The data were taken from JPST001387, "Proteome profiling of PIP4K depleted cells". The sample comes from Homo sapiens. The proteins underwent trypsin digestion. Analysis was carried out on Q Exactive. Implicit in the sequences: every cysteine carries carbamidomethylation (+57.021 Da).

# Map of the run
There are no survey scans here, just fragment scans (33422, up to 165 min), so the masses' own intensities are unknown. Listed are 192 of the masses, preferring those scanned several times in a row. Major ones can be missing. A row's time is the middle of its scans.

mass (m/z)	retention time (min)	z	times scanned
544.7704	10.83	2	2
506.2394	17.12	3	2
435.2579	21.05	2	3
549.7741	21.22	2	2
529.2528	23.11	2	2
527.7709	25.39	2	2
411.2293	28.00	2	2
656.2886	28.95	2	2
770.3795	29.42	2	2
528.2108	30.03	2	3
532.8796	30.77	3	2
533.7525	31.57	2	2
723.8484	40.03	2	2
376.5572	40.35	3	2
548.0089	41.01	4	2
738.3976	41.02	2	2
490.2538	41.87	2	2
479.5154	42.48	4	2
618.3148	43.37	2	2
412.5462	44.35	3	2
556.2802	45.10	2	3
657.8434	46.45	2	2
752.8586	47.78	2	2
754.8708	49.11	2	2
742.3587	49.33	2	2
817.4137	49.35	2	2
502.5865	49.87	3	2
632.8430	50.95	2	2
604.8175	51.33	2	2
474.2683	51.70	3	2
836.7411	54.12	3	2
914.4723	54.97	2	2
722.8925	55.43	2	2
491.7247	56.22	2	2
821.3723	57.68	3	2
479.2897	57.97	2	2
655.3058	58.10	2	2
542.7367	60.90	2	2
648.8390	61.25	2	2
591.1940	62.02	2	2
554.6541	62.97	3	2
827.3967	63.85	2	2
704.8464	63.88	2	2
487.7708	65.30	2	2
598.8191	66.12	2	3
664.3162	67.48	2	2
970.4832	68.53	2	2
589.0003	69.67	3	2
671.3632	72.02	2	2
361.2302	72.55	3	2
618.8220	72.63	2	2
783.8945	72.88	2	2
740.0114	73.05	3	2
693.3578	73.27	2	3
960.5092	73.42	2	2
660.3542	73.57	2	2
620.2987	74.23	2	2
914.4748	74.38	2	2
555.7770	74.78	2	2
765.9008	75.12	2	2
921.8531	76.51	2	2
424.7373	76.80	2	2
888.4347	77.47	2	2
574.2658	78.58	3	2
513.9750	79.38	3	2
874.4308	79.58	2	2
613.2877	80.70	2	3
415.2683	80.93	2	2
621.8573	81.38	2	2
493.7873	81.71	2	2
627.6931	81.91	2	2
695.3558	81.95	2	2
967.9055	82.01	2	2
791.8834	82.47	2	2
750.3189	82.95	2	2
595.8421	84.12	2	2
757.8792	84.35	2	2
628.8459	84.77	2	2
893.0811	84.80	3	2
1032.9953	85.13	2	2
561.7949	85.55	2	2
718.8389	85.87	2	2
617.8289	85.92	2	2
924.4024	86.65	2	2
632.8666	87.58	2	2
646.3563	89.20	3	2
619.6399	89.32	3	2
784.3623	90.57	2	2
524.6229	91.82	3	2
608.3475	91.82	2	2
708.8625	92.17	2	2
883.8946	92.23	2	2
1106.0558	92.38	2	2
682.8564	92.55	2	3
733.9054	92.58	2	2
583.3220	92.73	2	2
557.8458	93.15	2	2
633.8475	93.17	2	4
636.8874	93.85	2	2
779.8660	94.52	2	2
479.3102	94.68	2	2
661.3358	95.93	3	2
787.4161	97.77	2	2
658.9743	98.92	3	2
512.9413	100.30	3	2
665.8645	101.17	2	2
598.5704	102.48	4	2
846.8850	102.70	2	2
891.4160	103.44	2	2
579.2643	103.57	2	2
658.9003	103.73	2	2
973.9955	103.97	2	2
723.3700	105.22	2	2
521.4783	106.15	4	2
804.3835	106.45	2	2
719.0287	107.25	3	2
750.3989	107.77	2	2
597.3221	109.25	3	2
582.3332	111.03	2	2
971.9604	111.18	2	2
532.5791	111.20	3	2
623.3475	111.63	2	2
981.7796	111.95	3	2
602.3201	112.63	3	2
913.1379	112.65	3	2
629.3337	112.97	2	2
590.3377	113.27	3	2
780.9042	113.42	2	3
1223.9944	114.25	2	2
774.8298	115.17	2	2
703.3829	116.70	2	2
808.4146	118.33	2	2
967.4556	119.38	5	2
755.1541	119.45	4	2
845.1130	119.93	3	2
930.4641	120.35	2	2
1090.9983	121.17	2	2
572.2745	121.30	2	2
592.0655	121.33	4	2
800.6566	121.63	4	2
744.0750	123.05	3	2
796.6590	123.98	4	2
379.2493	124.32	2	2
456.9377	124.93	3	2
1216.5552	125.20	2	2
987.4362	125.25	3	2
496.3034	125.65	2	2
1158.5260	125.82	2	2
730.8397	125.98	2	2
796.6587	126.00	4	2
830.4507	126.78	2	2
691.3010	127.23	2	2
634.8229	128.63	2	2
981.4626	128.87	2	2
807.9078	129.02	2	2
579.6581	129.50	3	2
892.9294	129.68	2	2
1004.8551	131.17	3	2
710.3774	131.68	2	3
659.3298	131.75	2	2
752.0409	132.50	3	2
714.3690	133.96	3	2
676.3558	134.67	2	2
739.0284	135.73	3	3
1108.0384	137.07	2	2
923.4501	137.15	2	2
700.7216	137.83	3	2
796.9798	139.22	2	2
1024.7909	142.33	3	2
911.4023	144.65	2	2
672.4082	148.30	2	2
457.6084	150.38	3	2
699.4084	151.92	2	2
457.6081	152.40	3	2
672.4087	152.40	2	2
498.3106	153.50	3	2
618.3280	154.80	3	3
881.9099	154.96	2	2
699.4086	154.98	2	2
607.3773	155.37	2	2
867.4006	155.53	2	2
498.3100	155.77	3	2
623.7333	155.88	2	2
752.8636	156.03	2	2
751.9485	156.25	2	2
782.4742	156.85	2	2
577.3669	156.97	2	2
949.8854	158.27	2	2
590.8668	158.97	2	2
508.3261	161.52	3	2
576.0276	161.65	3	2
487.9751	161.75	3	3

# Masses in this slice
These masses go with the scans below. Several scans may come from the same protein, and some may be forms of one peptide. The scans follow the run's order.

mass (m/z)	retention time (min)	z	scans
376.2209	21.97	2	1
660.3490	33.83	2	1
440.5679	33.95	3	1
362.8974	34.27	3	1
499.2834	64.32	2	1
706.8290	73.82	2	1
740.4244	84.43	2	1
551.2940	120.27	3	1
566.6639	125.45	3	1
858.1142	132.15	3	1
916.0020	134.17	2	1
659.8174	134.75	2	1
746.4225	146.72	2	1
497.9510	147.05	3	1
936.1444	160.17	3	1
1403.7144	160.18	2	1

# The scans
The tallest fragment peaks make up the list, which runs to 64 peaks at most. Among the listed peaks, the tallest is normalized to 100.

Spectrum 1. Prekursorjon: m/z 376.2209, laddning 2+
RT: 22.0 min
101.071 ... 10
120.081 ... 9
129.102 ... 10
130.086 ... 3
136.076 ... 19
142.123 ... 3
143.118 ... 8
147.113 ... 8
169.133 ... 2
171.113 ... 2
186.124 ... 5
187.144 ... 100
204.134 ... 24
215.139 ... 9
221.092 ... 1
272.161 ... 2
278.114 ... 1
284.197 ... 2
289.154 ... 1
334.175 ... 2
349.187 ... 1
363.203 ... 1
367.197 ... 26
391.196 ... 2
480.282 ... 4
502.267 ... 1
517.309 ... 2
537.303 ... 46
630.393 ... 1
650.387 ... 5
Fragment ions:
ion	m/z
y_1 +K	147.113
y_2 +G	204.134
y_3 +Y	367.197
y_4 +L	480.282
y_5 +G	537.303
y_6 +L	650.387
b_2 +TL	215.139
b_3 +G	272.161
y_1-H2O	129.102
y_1-NH3	130.086
y_2-H2O	186.124
y_3-H2O	349.187
a_2	187.144
internal LG-CO	143.118
internal LG	171.113
internal YG	221.092
internal LGL	284.197
internal GLY	334.175
internal GLYG	391.196
immonium Y	136.076
Proposed peptide: TLGLYGK
Reliability: 98%
Other contenders: none found
Source protein: Glutathione S-transferase P (GSTP1, P09211) (or a close relative)

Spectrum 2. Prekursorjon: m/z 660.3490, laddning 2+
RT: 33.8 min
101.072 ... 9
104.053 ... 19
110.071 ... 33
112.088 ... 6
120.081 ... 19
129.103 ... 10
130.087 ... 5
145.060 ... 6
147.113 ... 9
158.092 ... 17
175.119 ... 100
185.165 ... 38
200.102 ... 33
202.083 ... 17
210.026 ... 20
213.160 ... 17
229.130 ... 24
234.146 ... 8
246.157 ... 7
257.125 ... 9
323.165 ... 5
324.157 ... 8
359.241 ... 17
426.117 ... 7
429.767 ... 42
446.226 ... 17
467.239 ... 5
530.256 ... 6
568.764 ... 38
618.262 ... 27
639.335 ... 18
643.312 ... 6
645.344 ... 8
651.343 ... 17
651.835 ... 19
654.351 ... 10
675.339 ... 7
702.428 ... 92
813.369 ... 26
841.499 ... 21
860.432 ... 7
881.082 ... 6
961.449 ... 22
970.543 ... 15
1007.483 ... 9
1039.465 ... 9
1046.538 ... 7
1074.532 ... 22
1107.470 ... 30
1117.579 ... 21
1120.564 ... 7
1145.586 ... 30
Fragment ions:
ion	m/z
y_1 +R	175.119
y_2 +A	246.157
y_3 +L	359.241
y_6 +PFV	702.428
y_7 2+ +R	429.767
b_2 +SG	145.060
b_3 +G	202.083
b_6 +MER	618.262
b_9 +PFV	961.449
b_10 +L	1074.532
b_11 +A	1145.586
y_1-NH3	158.092
y_2-NH3	229.130
y_7-NH3	841.499
y_8-NH3	970.543
a_10	1046.538
a_11	1117.579
prec-H2O 2+	651.343
prec-NH3 2+	651.835
internal VL-CO	185.165
internal VL	213.160
immonium M	104.053
immonium R-NH3	112.088
immonium F	120.081
Proposed peptide: SGGMERPFVLAR
Reliability: 99%
Other contenders: none found
Source protein: Neutral alpha-glucosidase AB (GANAB, Q14697)

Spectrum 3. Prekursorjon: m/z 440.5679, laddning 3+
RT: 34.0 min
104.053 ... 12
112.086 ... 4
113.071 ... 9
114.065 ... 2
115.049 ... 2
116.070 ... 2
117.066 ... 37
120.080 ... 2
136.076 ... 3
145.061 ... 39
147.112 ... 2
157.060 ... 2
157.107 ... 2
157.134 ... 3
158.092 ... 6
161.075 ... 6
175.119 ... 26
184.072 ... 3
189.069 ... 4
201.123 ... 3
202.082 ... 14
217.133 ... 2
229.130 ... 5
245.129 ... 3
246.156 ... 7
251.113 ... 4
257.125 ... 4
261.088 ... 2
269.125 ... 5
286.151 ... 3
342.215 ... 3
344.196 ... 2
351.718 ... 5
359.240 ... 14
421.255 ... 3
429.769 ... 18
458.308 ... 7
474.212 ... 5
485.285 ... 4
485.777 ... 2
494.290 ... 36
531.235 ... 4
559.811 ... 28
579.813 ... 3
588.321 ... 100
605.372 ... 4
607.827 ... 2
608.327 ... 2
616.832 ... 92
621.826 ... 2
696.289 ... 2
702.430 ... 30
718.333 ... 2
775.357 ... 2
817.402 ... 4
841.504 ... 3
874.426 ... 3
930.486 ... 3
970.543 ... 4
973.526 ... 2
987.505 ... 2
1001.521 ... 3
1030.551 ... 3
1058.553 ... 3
The same neutral mass as scan 2, in a different charge state and at about the same time. Recurring here: scan 2's b_2, b_3, y_1, y_2, y_3, y_6 and y_7 2+.
Fragment ions:
ion	m/z
y_1 +R	175.119
y_2 +A	246.156
y_3 +L	359.240
y_4 +V	458.308
y_5 +F	605.372
y_6 +P	702.430
y_6 2+	351.718
y_7 2+ +R	429.769
y_8 2+ +E	494.290
y_9 2+ +M	559.811
y_10 2+ +G	588.321
y_11 2+ +G	616.832
b_2 +SG	145.061
b_3 +G	202.082
y_1-H2O	157.107
y_1-NH3	158.092
y_2-NH3	229.130
y_3-NH3	342.215
y_7-NH3	841.504
y_7-NH3 2+	421.255
y_8-NH3	970.543
y_8-H2O 2+	485.285
y_8-NH3 2+	485.777
y_10-NH3 2+	579.813
y_11-H2O 2+	607.827
b_3-H2O	184.072
a_2	117.066
internal GG	115.049
internal GM-CO	161.075
internal GM	189.069
internal PF-CO	217.133
internal PF	245.129
internal ME	261.088
internal ER	286.151
internal PFV	344.196
internal GMER	474.212
immonium M	104.053
immonium R-NH3	112.086
immonium F	120.080
y_11-H2O 2+ isotope	608.327
Proposed peptide: SGGMERPFVLAR
Reliability: 99%
Other contenders: none found
Source protein: Neutral alpha-glucosidase AB (GANAB, Q14697)

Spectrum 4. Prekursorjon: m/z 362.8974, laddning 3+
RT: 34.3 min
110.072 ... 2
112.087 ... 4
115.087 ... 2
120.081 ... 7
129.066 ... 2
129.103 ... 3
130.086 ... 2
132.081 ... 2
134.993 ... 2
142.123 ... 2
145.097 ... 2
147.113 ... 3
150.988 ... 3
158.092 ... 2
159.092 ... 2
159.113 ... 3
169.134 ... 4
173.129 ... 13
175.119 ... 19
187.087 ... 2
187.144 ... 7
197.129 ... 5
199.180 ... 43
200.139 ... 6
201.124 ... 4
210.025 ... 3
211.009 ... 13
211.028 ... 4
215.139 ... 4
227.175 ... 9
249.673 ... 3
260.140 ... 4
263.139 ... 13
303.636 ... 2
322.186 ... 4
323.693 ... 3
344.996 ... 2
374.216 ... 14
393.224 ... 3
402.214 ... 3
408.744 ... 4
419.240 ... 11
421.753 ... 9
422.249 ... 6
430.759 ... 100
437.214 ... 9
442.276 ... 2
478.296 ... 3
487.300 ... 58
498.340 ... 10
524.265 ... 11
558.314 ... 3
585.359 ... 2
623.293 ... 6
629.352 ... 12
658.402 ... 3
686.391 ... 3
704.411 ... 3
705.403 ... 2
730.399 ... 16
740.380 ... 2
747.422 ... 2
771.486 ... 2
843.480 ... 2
Fragment ions:
ion	m/z
y_1 +R	175.119
y_2 +F	322.186
y_3 +P	419.240
y_5 2+ +AR	323.693
y_6 +T	747.422
y_6 2+	374.216
y_7 2+ +L	430.759
y_8 2+ +I	487.300
b_2 +II	227.175
y_1-NH3	158.092
y_3-NH3	402.214
y_4-NH3	558.314
y_5-NH3	629.352
y_6-NH3	730.399
y_7-NH3	843.480
y_7-H2O 2+	421.753
y_7-NH3 2+	422.249
y_8-H2O 2+	478.296
a_2	199.180
internal LT-CO	187.144
internal LT-H2O	197.129
internal LT	215.139
internal LTAR	442.276
immonium R-NH3	112.087
immonium F	120.081
Proposed peptide: IILTARPFR
Reliability: 99%
Other contenders: none found
Source protein: Neutral alpha-glucosidase AB (GANAB, Q14697)

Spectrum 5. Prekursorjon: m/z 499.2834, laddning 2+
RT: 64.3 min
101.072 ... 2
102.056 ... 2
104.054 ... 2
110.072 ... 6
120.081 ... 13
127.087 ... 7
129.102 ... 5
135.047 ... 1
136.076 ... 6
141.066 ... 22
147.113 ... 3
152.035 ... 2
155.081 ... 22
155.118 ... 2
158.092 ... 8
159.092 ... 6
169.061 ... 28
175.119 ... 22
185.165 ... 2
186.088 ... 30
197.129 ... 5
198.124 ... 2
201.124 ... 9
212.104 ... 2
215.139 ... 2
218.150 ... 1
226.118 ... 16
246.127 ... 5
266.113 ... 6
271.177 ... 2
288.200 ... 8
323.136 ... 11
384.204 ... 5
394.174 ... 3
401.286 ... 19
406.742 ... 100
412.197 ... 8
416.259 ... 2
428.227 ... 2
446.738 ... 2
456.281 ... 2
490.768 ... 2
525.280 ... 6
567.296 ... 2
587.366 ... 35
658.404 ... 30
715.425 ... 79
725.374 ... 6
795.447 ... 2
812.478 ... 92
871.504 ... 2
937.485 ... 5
Fragment ions:
ion	m/z
y_1 +R	175.119
y_2 +L	288.200
y_3 +I	401.286
y_4 +W	587.366
y_5 +A	658.404
y_6 +G	715.425
y_7 +P	812.478
y_7 2+	406.742
b_2 +AN	186.088
y_2-NH3	271.177
y_7-NH3	795.447
b_2-NH3	169.061
b_3-NH3	266.113
b_4-NH3	323.136
b_5-NH3	394.174
a_2	158.092
prec-NH3 2+	490.768
internal PG-CO	127.087
internal PG	155.081
internal NP	212.104
internal PGA	226.118
internal PGAW	412.197
internal GAWI	428.227
internal PGAWI	525.280
immonium W	159.092
Proposed peptide: ANPGAWILR
Reliability: 99%
Other contenders: none found
Source protein: UDP-glucose:glycoprotein glucosyltransferase 1 (UGGT1, Q9NYU2) (or a close relative)

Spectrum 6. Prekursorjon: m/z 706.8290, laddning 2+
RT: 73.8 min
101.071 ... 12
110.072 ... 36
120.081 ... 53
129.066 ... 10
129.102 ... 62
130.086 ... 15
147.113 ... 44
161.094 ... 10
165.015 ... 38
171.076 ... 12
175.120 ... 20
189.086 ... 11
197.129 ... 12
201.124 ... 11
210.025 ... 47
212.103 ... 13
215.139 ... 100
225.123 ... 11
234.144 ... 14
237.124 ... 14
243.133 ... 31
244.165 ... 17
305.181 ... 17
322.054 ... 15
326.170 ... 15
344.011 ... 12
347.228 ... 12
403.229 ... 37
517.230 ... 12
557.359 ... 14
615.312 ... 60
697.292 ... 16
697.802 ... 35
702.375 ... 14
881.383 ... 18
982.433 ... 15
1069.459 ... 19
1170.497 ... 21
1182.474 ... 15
Fragment ions: no assignments
Proposed peptide: unknown

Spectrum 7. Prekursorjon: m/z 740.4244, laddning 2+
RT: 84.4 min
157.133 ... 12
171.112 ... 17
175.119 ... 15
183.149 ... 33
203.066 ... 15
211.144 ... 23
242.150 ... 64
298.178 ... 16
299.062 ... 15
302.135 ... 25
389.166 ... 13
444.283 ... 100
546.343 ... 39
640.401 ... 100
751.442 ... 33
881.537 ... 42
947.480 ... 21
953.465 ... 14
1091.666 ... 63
Fragment ions:
ion	m/z
y_4	444.283
y_6 +PV	640.401
y_8 +IQ	881.537
y_10 +PI	1091.666
y_10 2+	546.343
b_2 +SD	203.066
b_3 +V	302.135
b_4 +S	389.166
y_7-NH3	751.442
internal PI-CO	183.149
internal PI	211.144
internal IQ	242.150
internal SPI	298.178
Proposed peptide: SDVSPIIQPVPSIK
Reliability: 90%
Other contenders: none found
Source protein: Ubiquitin carboxyl-terminal hydrolase 8 (USP8, P40818)

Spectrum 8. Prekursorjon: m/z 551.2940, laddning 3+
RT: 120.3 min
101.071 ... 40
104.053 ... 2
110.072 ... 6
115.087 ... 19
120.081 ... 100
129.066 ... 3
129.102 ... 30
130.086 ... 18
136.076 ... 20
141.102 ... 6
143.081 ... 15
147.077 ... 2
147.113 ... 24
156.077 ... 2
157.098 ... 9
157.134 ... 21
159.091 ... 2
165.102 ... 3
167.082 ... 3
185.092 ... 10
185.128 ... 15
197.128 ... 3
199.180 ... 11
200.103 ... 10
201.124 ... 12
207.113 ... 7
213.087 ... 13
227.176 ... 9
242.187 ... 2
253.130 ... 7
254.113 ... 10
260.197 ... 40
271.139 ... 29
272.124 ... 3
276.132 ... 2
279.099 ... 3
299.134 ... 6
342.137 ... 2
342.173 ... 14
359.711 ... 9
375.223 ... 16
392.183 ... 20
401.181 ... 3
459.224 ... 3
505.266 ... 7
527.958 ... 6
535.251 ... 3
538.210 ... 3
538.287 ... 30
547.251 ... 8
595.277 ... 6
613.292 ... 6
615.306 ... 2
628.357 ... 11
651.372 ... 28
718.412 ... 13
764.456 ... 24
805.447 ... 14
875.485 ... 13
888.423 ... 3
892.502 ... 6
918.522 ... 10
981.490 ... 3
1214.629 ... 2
Fragment ions:
ion	m/z
y_1 +K	147.113
y_2 +L	260.197
y_3 +D	375.223
y_4 +Y	538.287
y_5 +L	651.372
y_6 +L	764.456
b_2 +AA	143.081
b_3 +Q	271.139
b_4 +A	342.173
b_7 +PSS	613.292
b_9 +FQ	888.423
y_1-H2O	129.102
y_1-NH3	130.086
y_2-H2O	242.187
y_7-NH3	875.485
b_3-H2O	253.130
b_3-NH3	254.113
b_7-H2O	595.277
a_2	115.087
internal PS-CO	157.098
internal PS-H2O	167.082
internal PS	185.092
internal LL-CO	199.180
internal AQ	200.103
internal LL	227.176
internal PSS	272.124
internal FQ	276.132
internal YD	279.099
internal LYD	392.183
internal LLYD	505.266
internal PSSFQ	547.251
immonium Q	101.071
immonium F	120.081
immonium Y	136.076
Proposed peptide: AAQAPSSFQLLYDLK
Reliability: 99%
Other contenders: none found
Source protein: C-1-tetrahydrofolate synthase, cytoplasmic (MTHFD1, P11586)

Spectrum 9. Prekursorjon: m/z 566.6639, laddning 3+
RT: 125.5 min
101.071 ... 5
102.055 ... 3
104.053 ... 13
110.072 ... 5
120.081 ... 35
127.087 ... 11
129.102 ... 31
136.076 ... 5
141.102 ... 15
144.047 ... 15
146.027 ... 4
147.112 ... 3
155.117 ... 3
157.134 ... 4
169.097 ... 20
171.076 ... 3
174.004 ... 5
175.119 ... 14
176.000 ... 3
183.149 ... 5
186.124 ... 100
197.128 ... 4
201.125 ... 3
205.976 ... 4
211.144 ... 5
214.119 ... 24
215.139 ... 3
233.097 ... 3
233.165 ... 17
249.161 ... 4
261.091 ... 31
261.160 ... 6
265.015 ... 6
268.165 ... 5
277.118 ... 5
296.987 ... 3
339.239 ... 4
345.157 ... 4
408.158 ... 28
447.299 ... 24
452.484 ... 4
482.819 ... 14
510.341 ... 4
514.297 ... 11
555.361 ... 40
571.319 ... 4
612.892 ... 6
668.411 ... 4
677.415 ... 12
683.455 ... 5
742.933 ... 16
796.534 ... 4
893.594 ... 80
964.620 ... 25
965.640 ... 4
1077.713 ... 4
Fragment ions:
ion	m/z
y_1 +R	175.119
y_5	555.361
y_6 +K	683.455
y_7 +L	796.534
y_8 +P	893.594
y_8 2+	447.299
y_9 +A	964.620
y_9 2+	482.819
y_10 +L	1077.713
y_11 2+ +F	612.892
y_12 2+ +E	677.415
y_13 2+ +M	742.933
b_2 +NV	214.119
b_3 +M	345.157
y_12-H2O 2+	668.411
a_2	186.124
internal AP-CO	141.102
internal AP	169.097
internal PL-CO	183.149
internal PV	197.128
internal PL	211.144
internal ME-CO	233.097
internal FL-CO	233.165
internal ME	261.091
internal FL	261.160
internal PVA	268.165
internal EF	277.118
internal PLK	339.239
internal MEF	408.158
immonium E	102.055
immonium M	104.053
immonium F	120.081
Proposed peptide: NVMEFLAPLKPVAIR
Reliability: 99%
Other contenders: none found
Source protein: Probable RNA-binding protein 19 (RBM19, Q9Y4C8)

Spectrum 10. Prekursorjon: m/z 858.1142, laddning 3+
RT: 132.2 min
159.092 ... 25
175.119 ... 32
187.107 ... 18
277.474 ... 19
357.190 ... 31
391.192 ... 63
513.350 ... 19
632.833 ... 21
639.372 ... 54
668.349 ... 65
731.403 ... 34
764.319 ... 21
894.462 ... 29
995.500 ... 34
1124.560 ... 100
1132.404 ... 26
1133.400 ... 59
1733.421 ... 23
Fragment ions:
ion	m/z
y_1 +R	175.119
y_3 +SE	391.192
y_6 +NLL	731.403
y_7 +Y	894.462
y_8 +T	995.500
y_9 +E	1124.560
b_2 +VS	187.107
b_12 2+	632.833
b_13 2+ +A	668.349
Proposed peptide: VSVGIHKEDIDAAIETYNLLSER
Reliability: 90%
Other contenders: none found
Source protein: Ribonucleoside-diphosphate reductase large subunit (RRM1, P23921)

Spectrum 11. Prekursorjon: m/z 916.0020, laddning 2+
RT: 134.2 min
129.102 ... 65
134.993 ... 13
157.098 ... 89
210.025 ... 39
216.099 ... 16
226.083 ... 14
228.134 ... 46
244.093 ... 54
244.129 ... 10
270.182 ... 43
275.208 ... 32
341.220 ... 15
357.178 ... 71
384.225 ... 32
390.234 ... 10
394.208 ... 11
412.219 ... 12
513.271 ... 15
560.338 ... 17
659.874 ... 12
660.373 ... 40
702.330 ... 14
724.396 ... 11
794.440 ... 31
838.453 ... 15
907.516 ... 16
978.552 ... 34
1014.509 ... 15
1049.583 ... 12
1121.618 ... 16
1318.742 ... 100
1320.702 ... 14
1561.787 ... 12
Fragment ions:
ion	m/z
y_11	1318.742
y_11 2+	659.874
b_2 +NL	228.134
b_3 +E	357.178
b_4 +R	513.271
Proposed peptide: NLERRNHQPIVEGLR
Reliability: 35%
Other contenders: SVGRPPGPYTRKM(+15.99)IQK, 15%
Source protein: ADP-ribosylation factor-like protein 13A (ARL13A, Q5H913), if the peptide is right

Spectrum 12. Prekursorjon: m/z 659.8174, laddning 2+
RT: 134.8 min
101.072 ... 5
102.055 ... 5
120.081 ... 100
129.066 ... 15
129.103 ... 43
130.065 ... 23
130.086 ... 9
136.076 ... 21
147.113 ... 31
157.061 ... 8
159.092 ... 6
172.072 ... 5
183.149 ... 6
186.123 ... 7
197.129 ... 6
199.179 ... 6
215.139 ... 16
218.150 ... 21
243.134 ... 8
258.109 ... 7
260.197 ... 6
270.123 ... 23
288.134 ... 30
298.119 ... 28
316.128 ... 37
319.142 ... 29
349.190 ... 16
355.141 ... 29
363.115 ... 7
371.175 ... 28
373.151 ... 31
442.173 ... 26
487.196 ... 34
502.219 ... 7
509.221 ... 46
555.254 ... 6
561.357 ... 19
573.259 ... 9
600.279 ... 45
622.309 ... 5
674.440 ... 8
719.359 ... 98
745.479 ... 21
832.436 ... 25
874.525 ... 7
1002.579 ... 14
Fragment ions:
ion	m/z
y_1 +K	147.113
y_2 +A	218.150
y_3 +M	349.190
y_4 +C	509.221
y_5 +I	622.309
y_6 +P	719.359
y_7 +L	832.436
b_3 +(-17.03)-QGF	316.128
b_4 +G	373.151
b_5 +N	487.196
b_6 +L	600.279
y_1-H2O	129.103
y_1-NH3	130.086
b_3-H2O	298.119
b_4-H2O	355.141
a_3	288.134
internal GN	172.072
internal FGN	319.142
internal CMA	363.115
internal PIC	371.175
immonium Q	101.072
immonium F	120.081
Proposed peptide: (-17.03)-QGFGNLPICMAK
Reliability: 99%
Other contenders: none found
Source protein: C-1-tetrahydrofolate synthase, cytoplasmic (MTHFD1, P11586) (or a close relative)

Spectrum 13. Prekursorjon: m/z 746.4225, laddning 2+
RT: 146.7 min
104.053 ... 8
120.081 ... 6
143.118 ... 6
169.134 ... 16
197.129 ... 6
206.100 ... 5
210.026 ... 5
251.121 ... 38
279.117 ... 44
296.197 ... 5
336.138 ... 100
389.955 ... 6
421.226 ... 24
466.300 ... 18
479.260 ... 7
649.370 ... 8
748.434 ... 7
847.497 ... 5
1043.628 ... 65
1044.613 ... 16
Fragment ions:
ion	m/z
y_4	479.260
y_6 +AV	649.370
y_7 +V	748.434
y_8 +V	847.497
y_10 +PV	1043.628
b_2 +MF	279.117
b_3 +G	336.138
a_2	251.121
internal PV-CO	169.134
internal PV	197.129
internal PVV	296.197
internal PVVVA	466.300
immonium M	104.053
immonium F	120.081
Proposed peptide: MFGIPVVVAVNAFK
Reliability: 99%
Other contenders: none found
Source protein: C-1-tetrahydrofolate synthase, cytoplasmic (MTHFD1, P11586)

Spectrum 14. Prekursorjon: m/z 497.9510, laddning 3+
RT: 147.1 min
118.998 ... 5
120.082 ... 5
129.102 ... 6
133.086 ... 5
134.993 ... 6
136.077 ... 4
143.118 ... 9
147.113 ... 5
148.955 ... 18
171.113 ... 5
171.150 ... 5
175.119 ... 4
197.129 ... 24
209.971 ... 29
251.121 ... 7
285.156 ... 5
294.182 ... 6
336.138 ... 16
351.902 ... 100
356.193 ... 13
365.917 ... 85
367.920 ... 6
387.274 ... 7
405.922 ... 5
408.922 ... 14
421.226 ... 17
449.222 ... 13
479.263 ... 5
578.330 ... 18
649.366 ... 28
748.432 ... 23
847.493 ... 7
The same neutral mass as scan 13, in a different charge state and at about the same time. Recurring here: that scan's b_3, y_4, y_6, y_7 and y_8.
Fragment ions:
ion	m/z
y_1 +K	147.113
y_2 +F	294.182
y_4 +NA	479.263
y_5 +V	578.330
y_6 +A	649.366
y_7 +V	748.432
y_8 +V	847.493
b_3 +MFG	336.138
b_4 +I	449.222
y_1-H2O	129.102
a_2	251.121
a_4	421.226
internal AVN	285.156
internal AVNA	356.193
immonium F	120.082
Proposed peptide: MFGIPVVVAVNAFK
Reliability: 99%
Other contenders: none found
Source protein: C-1-tetrahydrofolate synthase, cytoplasmic (MTHFD1, P11586)

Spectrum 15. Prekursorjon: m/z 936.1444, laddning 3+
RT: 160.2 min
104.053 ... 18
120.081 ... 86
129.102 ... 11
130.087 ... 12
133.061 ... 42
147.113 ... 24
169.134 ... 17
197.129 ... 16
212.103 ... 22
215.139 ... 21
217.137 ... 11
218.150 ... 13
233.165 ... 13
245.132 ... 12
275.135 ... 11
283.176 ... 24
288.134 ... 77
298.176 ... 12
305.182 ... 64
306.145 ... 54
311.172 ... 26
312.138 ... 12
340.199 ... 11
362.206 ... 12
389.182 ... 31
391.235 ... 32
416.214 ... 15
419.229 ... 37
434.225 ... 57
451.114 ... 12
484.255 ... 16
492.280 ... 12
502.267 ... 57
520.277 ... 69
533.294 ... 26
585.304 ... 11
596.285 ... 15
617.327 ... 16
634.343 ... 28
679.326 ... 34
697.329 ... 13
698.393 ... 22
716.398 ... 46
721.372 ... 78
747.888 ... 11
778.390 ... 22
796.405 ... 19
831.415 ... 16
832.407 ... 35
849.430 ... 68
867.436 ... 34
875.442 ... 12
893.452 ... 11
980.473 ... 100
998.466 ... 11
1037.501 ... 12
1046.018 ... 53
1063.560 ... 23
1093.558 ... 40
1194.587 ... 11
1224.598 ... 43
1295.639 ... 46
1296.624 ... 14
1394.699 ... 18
Fragment ions:
ion	m/z
y_1 +K	147.113
y_2 +A	218.150
y_3 +S	305.182
y_4 +E	434.225
y_5 +V	533.294
y_6 +T	634.343
y_7 +S	721.372
y_8 +Q	849.430
y_9 +M	980.473
y_10 +L	1093.558
y_11 +M	1224.598
y_12 +A	1295.639
y_13 +V	1394.699
y_21 2+	1046.018
b_3 +ASF	306.145
b_4 +I	419.229
b_5 +T	520.277
b_6 +P	617.327
b_7 +V	716.398
y_1-H2O	129.102
y_1-NH3	130.087
y_4-H2O	416.214
y_8-H2O	831.415
y_8-NH3	832.407
y_21-NH3 2+	1037.501
b_3-H2O	288.134
b_5-H2O	502.267
b_7-H2O	698.393
a_4	391.235
a_5	492.280
internal PV-CO	169.134
internal PV	197.129
internal PGG	212.103
internal IT	215.139
internal ML-CO	217.137
internal ML	245.132
internal TPV	298.176
internal VPGG	311.172
internal FIT	362.206
immonium M	104.053
immonium F	120.081
Proposed peptide: ASFITPVPGGVGPMTVAMLMQSTVESAK
Reliability: 99%
Other contenders: none found
Source protein: C-1-tetrahydrofolate synthase, cytoplasmic (MTHFD1, P11586)

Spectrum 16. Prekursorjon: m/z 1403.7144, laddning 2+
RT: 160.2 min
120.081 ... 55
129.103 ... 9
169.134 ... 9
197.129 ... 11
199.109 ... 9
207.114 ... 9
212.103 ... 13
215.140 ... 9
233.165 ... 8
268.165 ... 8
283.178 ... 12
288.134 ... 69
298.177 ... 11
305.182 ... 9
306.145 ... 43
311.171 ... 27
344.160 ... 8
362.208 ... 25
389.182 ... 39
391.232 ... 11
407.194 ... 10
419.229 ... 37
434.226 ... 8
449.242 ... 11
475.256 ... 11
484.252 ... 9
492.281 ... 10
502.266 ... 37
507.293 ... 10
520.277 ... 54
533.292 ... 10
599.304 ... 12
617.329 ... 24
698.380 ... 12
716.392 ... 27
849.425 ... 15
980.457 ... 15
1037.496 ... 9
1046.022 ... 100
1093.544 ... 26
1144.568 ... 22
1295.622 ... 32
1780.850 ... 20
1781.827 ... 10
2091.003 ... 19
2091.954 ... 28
Same neutral mass as scan 15, in a different charge state and at about the same time. Shared peaks include that scan's y_3, y_4, y_5, y_8, y_9, y_10, y_12 and y_21 2+.
Fragment ions:
ion	m/z
y_3 +SAK	305.182
y_4 +E	434.226
y_5 +V	533.292
y_8 +QST	849.425
y_9 +M	980.457
y_10 +L	1093.544
y_12 +AM	1295.622
y_17	1780.850
y_21	2091.003
y_21 2+	1046.022
b_3 +ASF	306.145
b_4 +I	419.229
b_5 +T	520.277
b_6 +P	617.329
b_7 +V	716.392
y_1-H2O	129.103
y_21-NH3 2+	1037.496
b_3-H2O	288.134
b_5-H2O	502.266
b_7-H2O	698.380
a_4	391.232
a_5	492.281
internal PV-CO	169.134
internal PV	197.129
internal TP	199.109
internal PGG	212.103
internal IT	215.140
internal TPV	298.177
internal VPGG	311.171
internal FIT	362.208
internal SFIT	449.242
internal PVPGGV	507.293
immonium F	120.081
Proposed peptide: ASFITPVPGGVGPMTVAMLMQSTVESAK
Reliability: 90%
Other contenders: none found
Source protein: C-1-tetrahydrofolate synthase, cytoplasmic (MTHFD1, P11586)

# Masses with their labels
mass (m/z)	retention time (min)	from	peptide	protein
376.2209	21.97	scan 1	TLGLYGK	GSTP1 (or a close relative)
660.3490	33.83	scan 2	SGGMERPFVLAR	GANAB
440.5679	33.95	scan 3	SGGMERPFVLAR	GANAB
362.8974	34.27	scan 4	IILTARPFR	GANAB
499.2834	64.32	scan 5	ANPGAWILR	UGGT1 (or a close relative)
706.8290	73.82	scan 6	unknown	-
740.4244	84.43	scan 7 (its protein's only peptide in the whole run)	SDVSPIIQPVPSIK	USP8 (rests on one peptide)
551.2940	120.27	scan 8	AAQAPSSFQLLYDLK	MTHFD1
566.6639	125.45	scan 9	NVMEFLAPLKPVAIR	RBM19
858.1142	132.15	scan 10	VSVGIHKEDIDAAIETYNLLSER	RRM1
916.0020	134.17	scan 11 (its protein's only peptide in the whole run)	NLERRNHQPIVEGLR (only a guess)	ARL13A, if the peptide is right (rests on one peptide)
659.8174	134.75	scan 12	(-17.03)-QGFGNLPICMAK	MTHFD1 (or a close relative)
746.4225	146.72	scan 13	MFGIPVVVAVNAFK	MTHFD1
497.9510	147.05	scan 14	MFGIPVVVAVNAFK	MTHFD1
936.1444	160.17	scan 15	ASFITPVPGGVGPMTVAMLMQSTVESAK	MTHFD1
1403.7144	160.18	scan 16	ASFITPVPGGVGPMTVAMLMQSTVESAK	MTHFD1

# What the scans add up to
- Scans 2, 3 and 4: 2 peptides of Neutral alpha-glucosidase AB (GANAB, Q14697). These scans cover residues 149-157 and 591-602 of its 944 residues.
- Scans 8, 12, 13, 14, 15 and 16: 4 peptides of C-1-tetrahydrofolate synthase, cytoplasmic (MTHFD1, P11586). These scans cover residues 265-292, 747-760, 805-819 and 855-866 of its 935 residues. 1 of the peptides could also come from a close relative.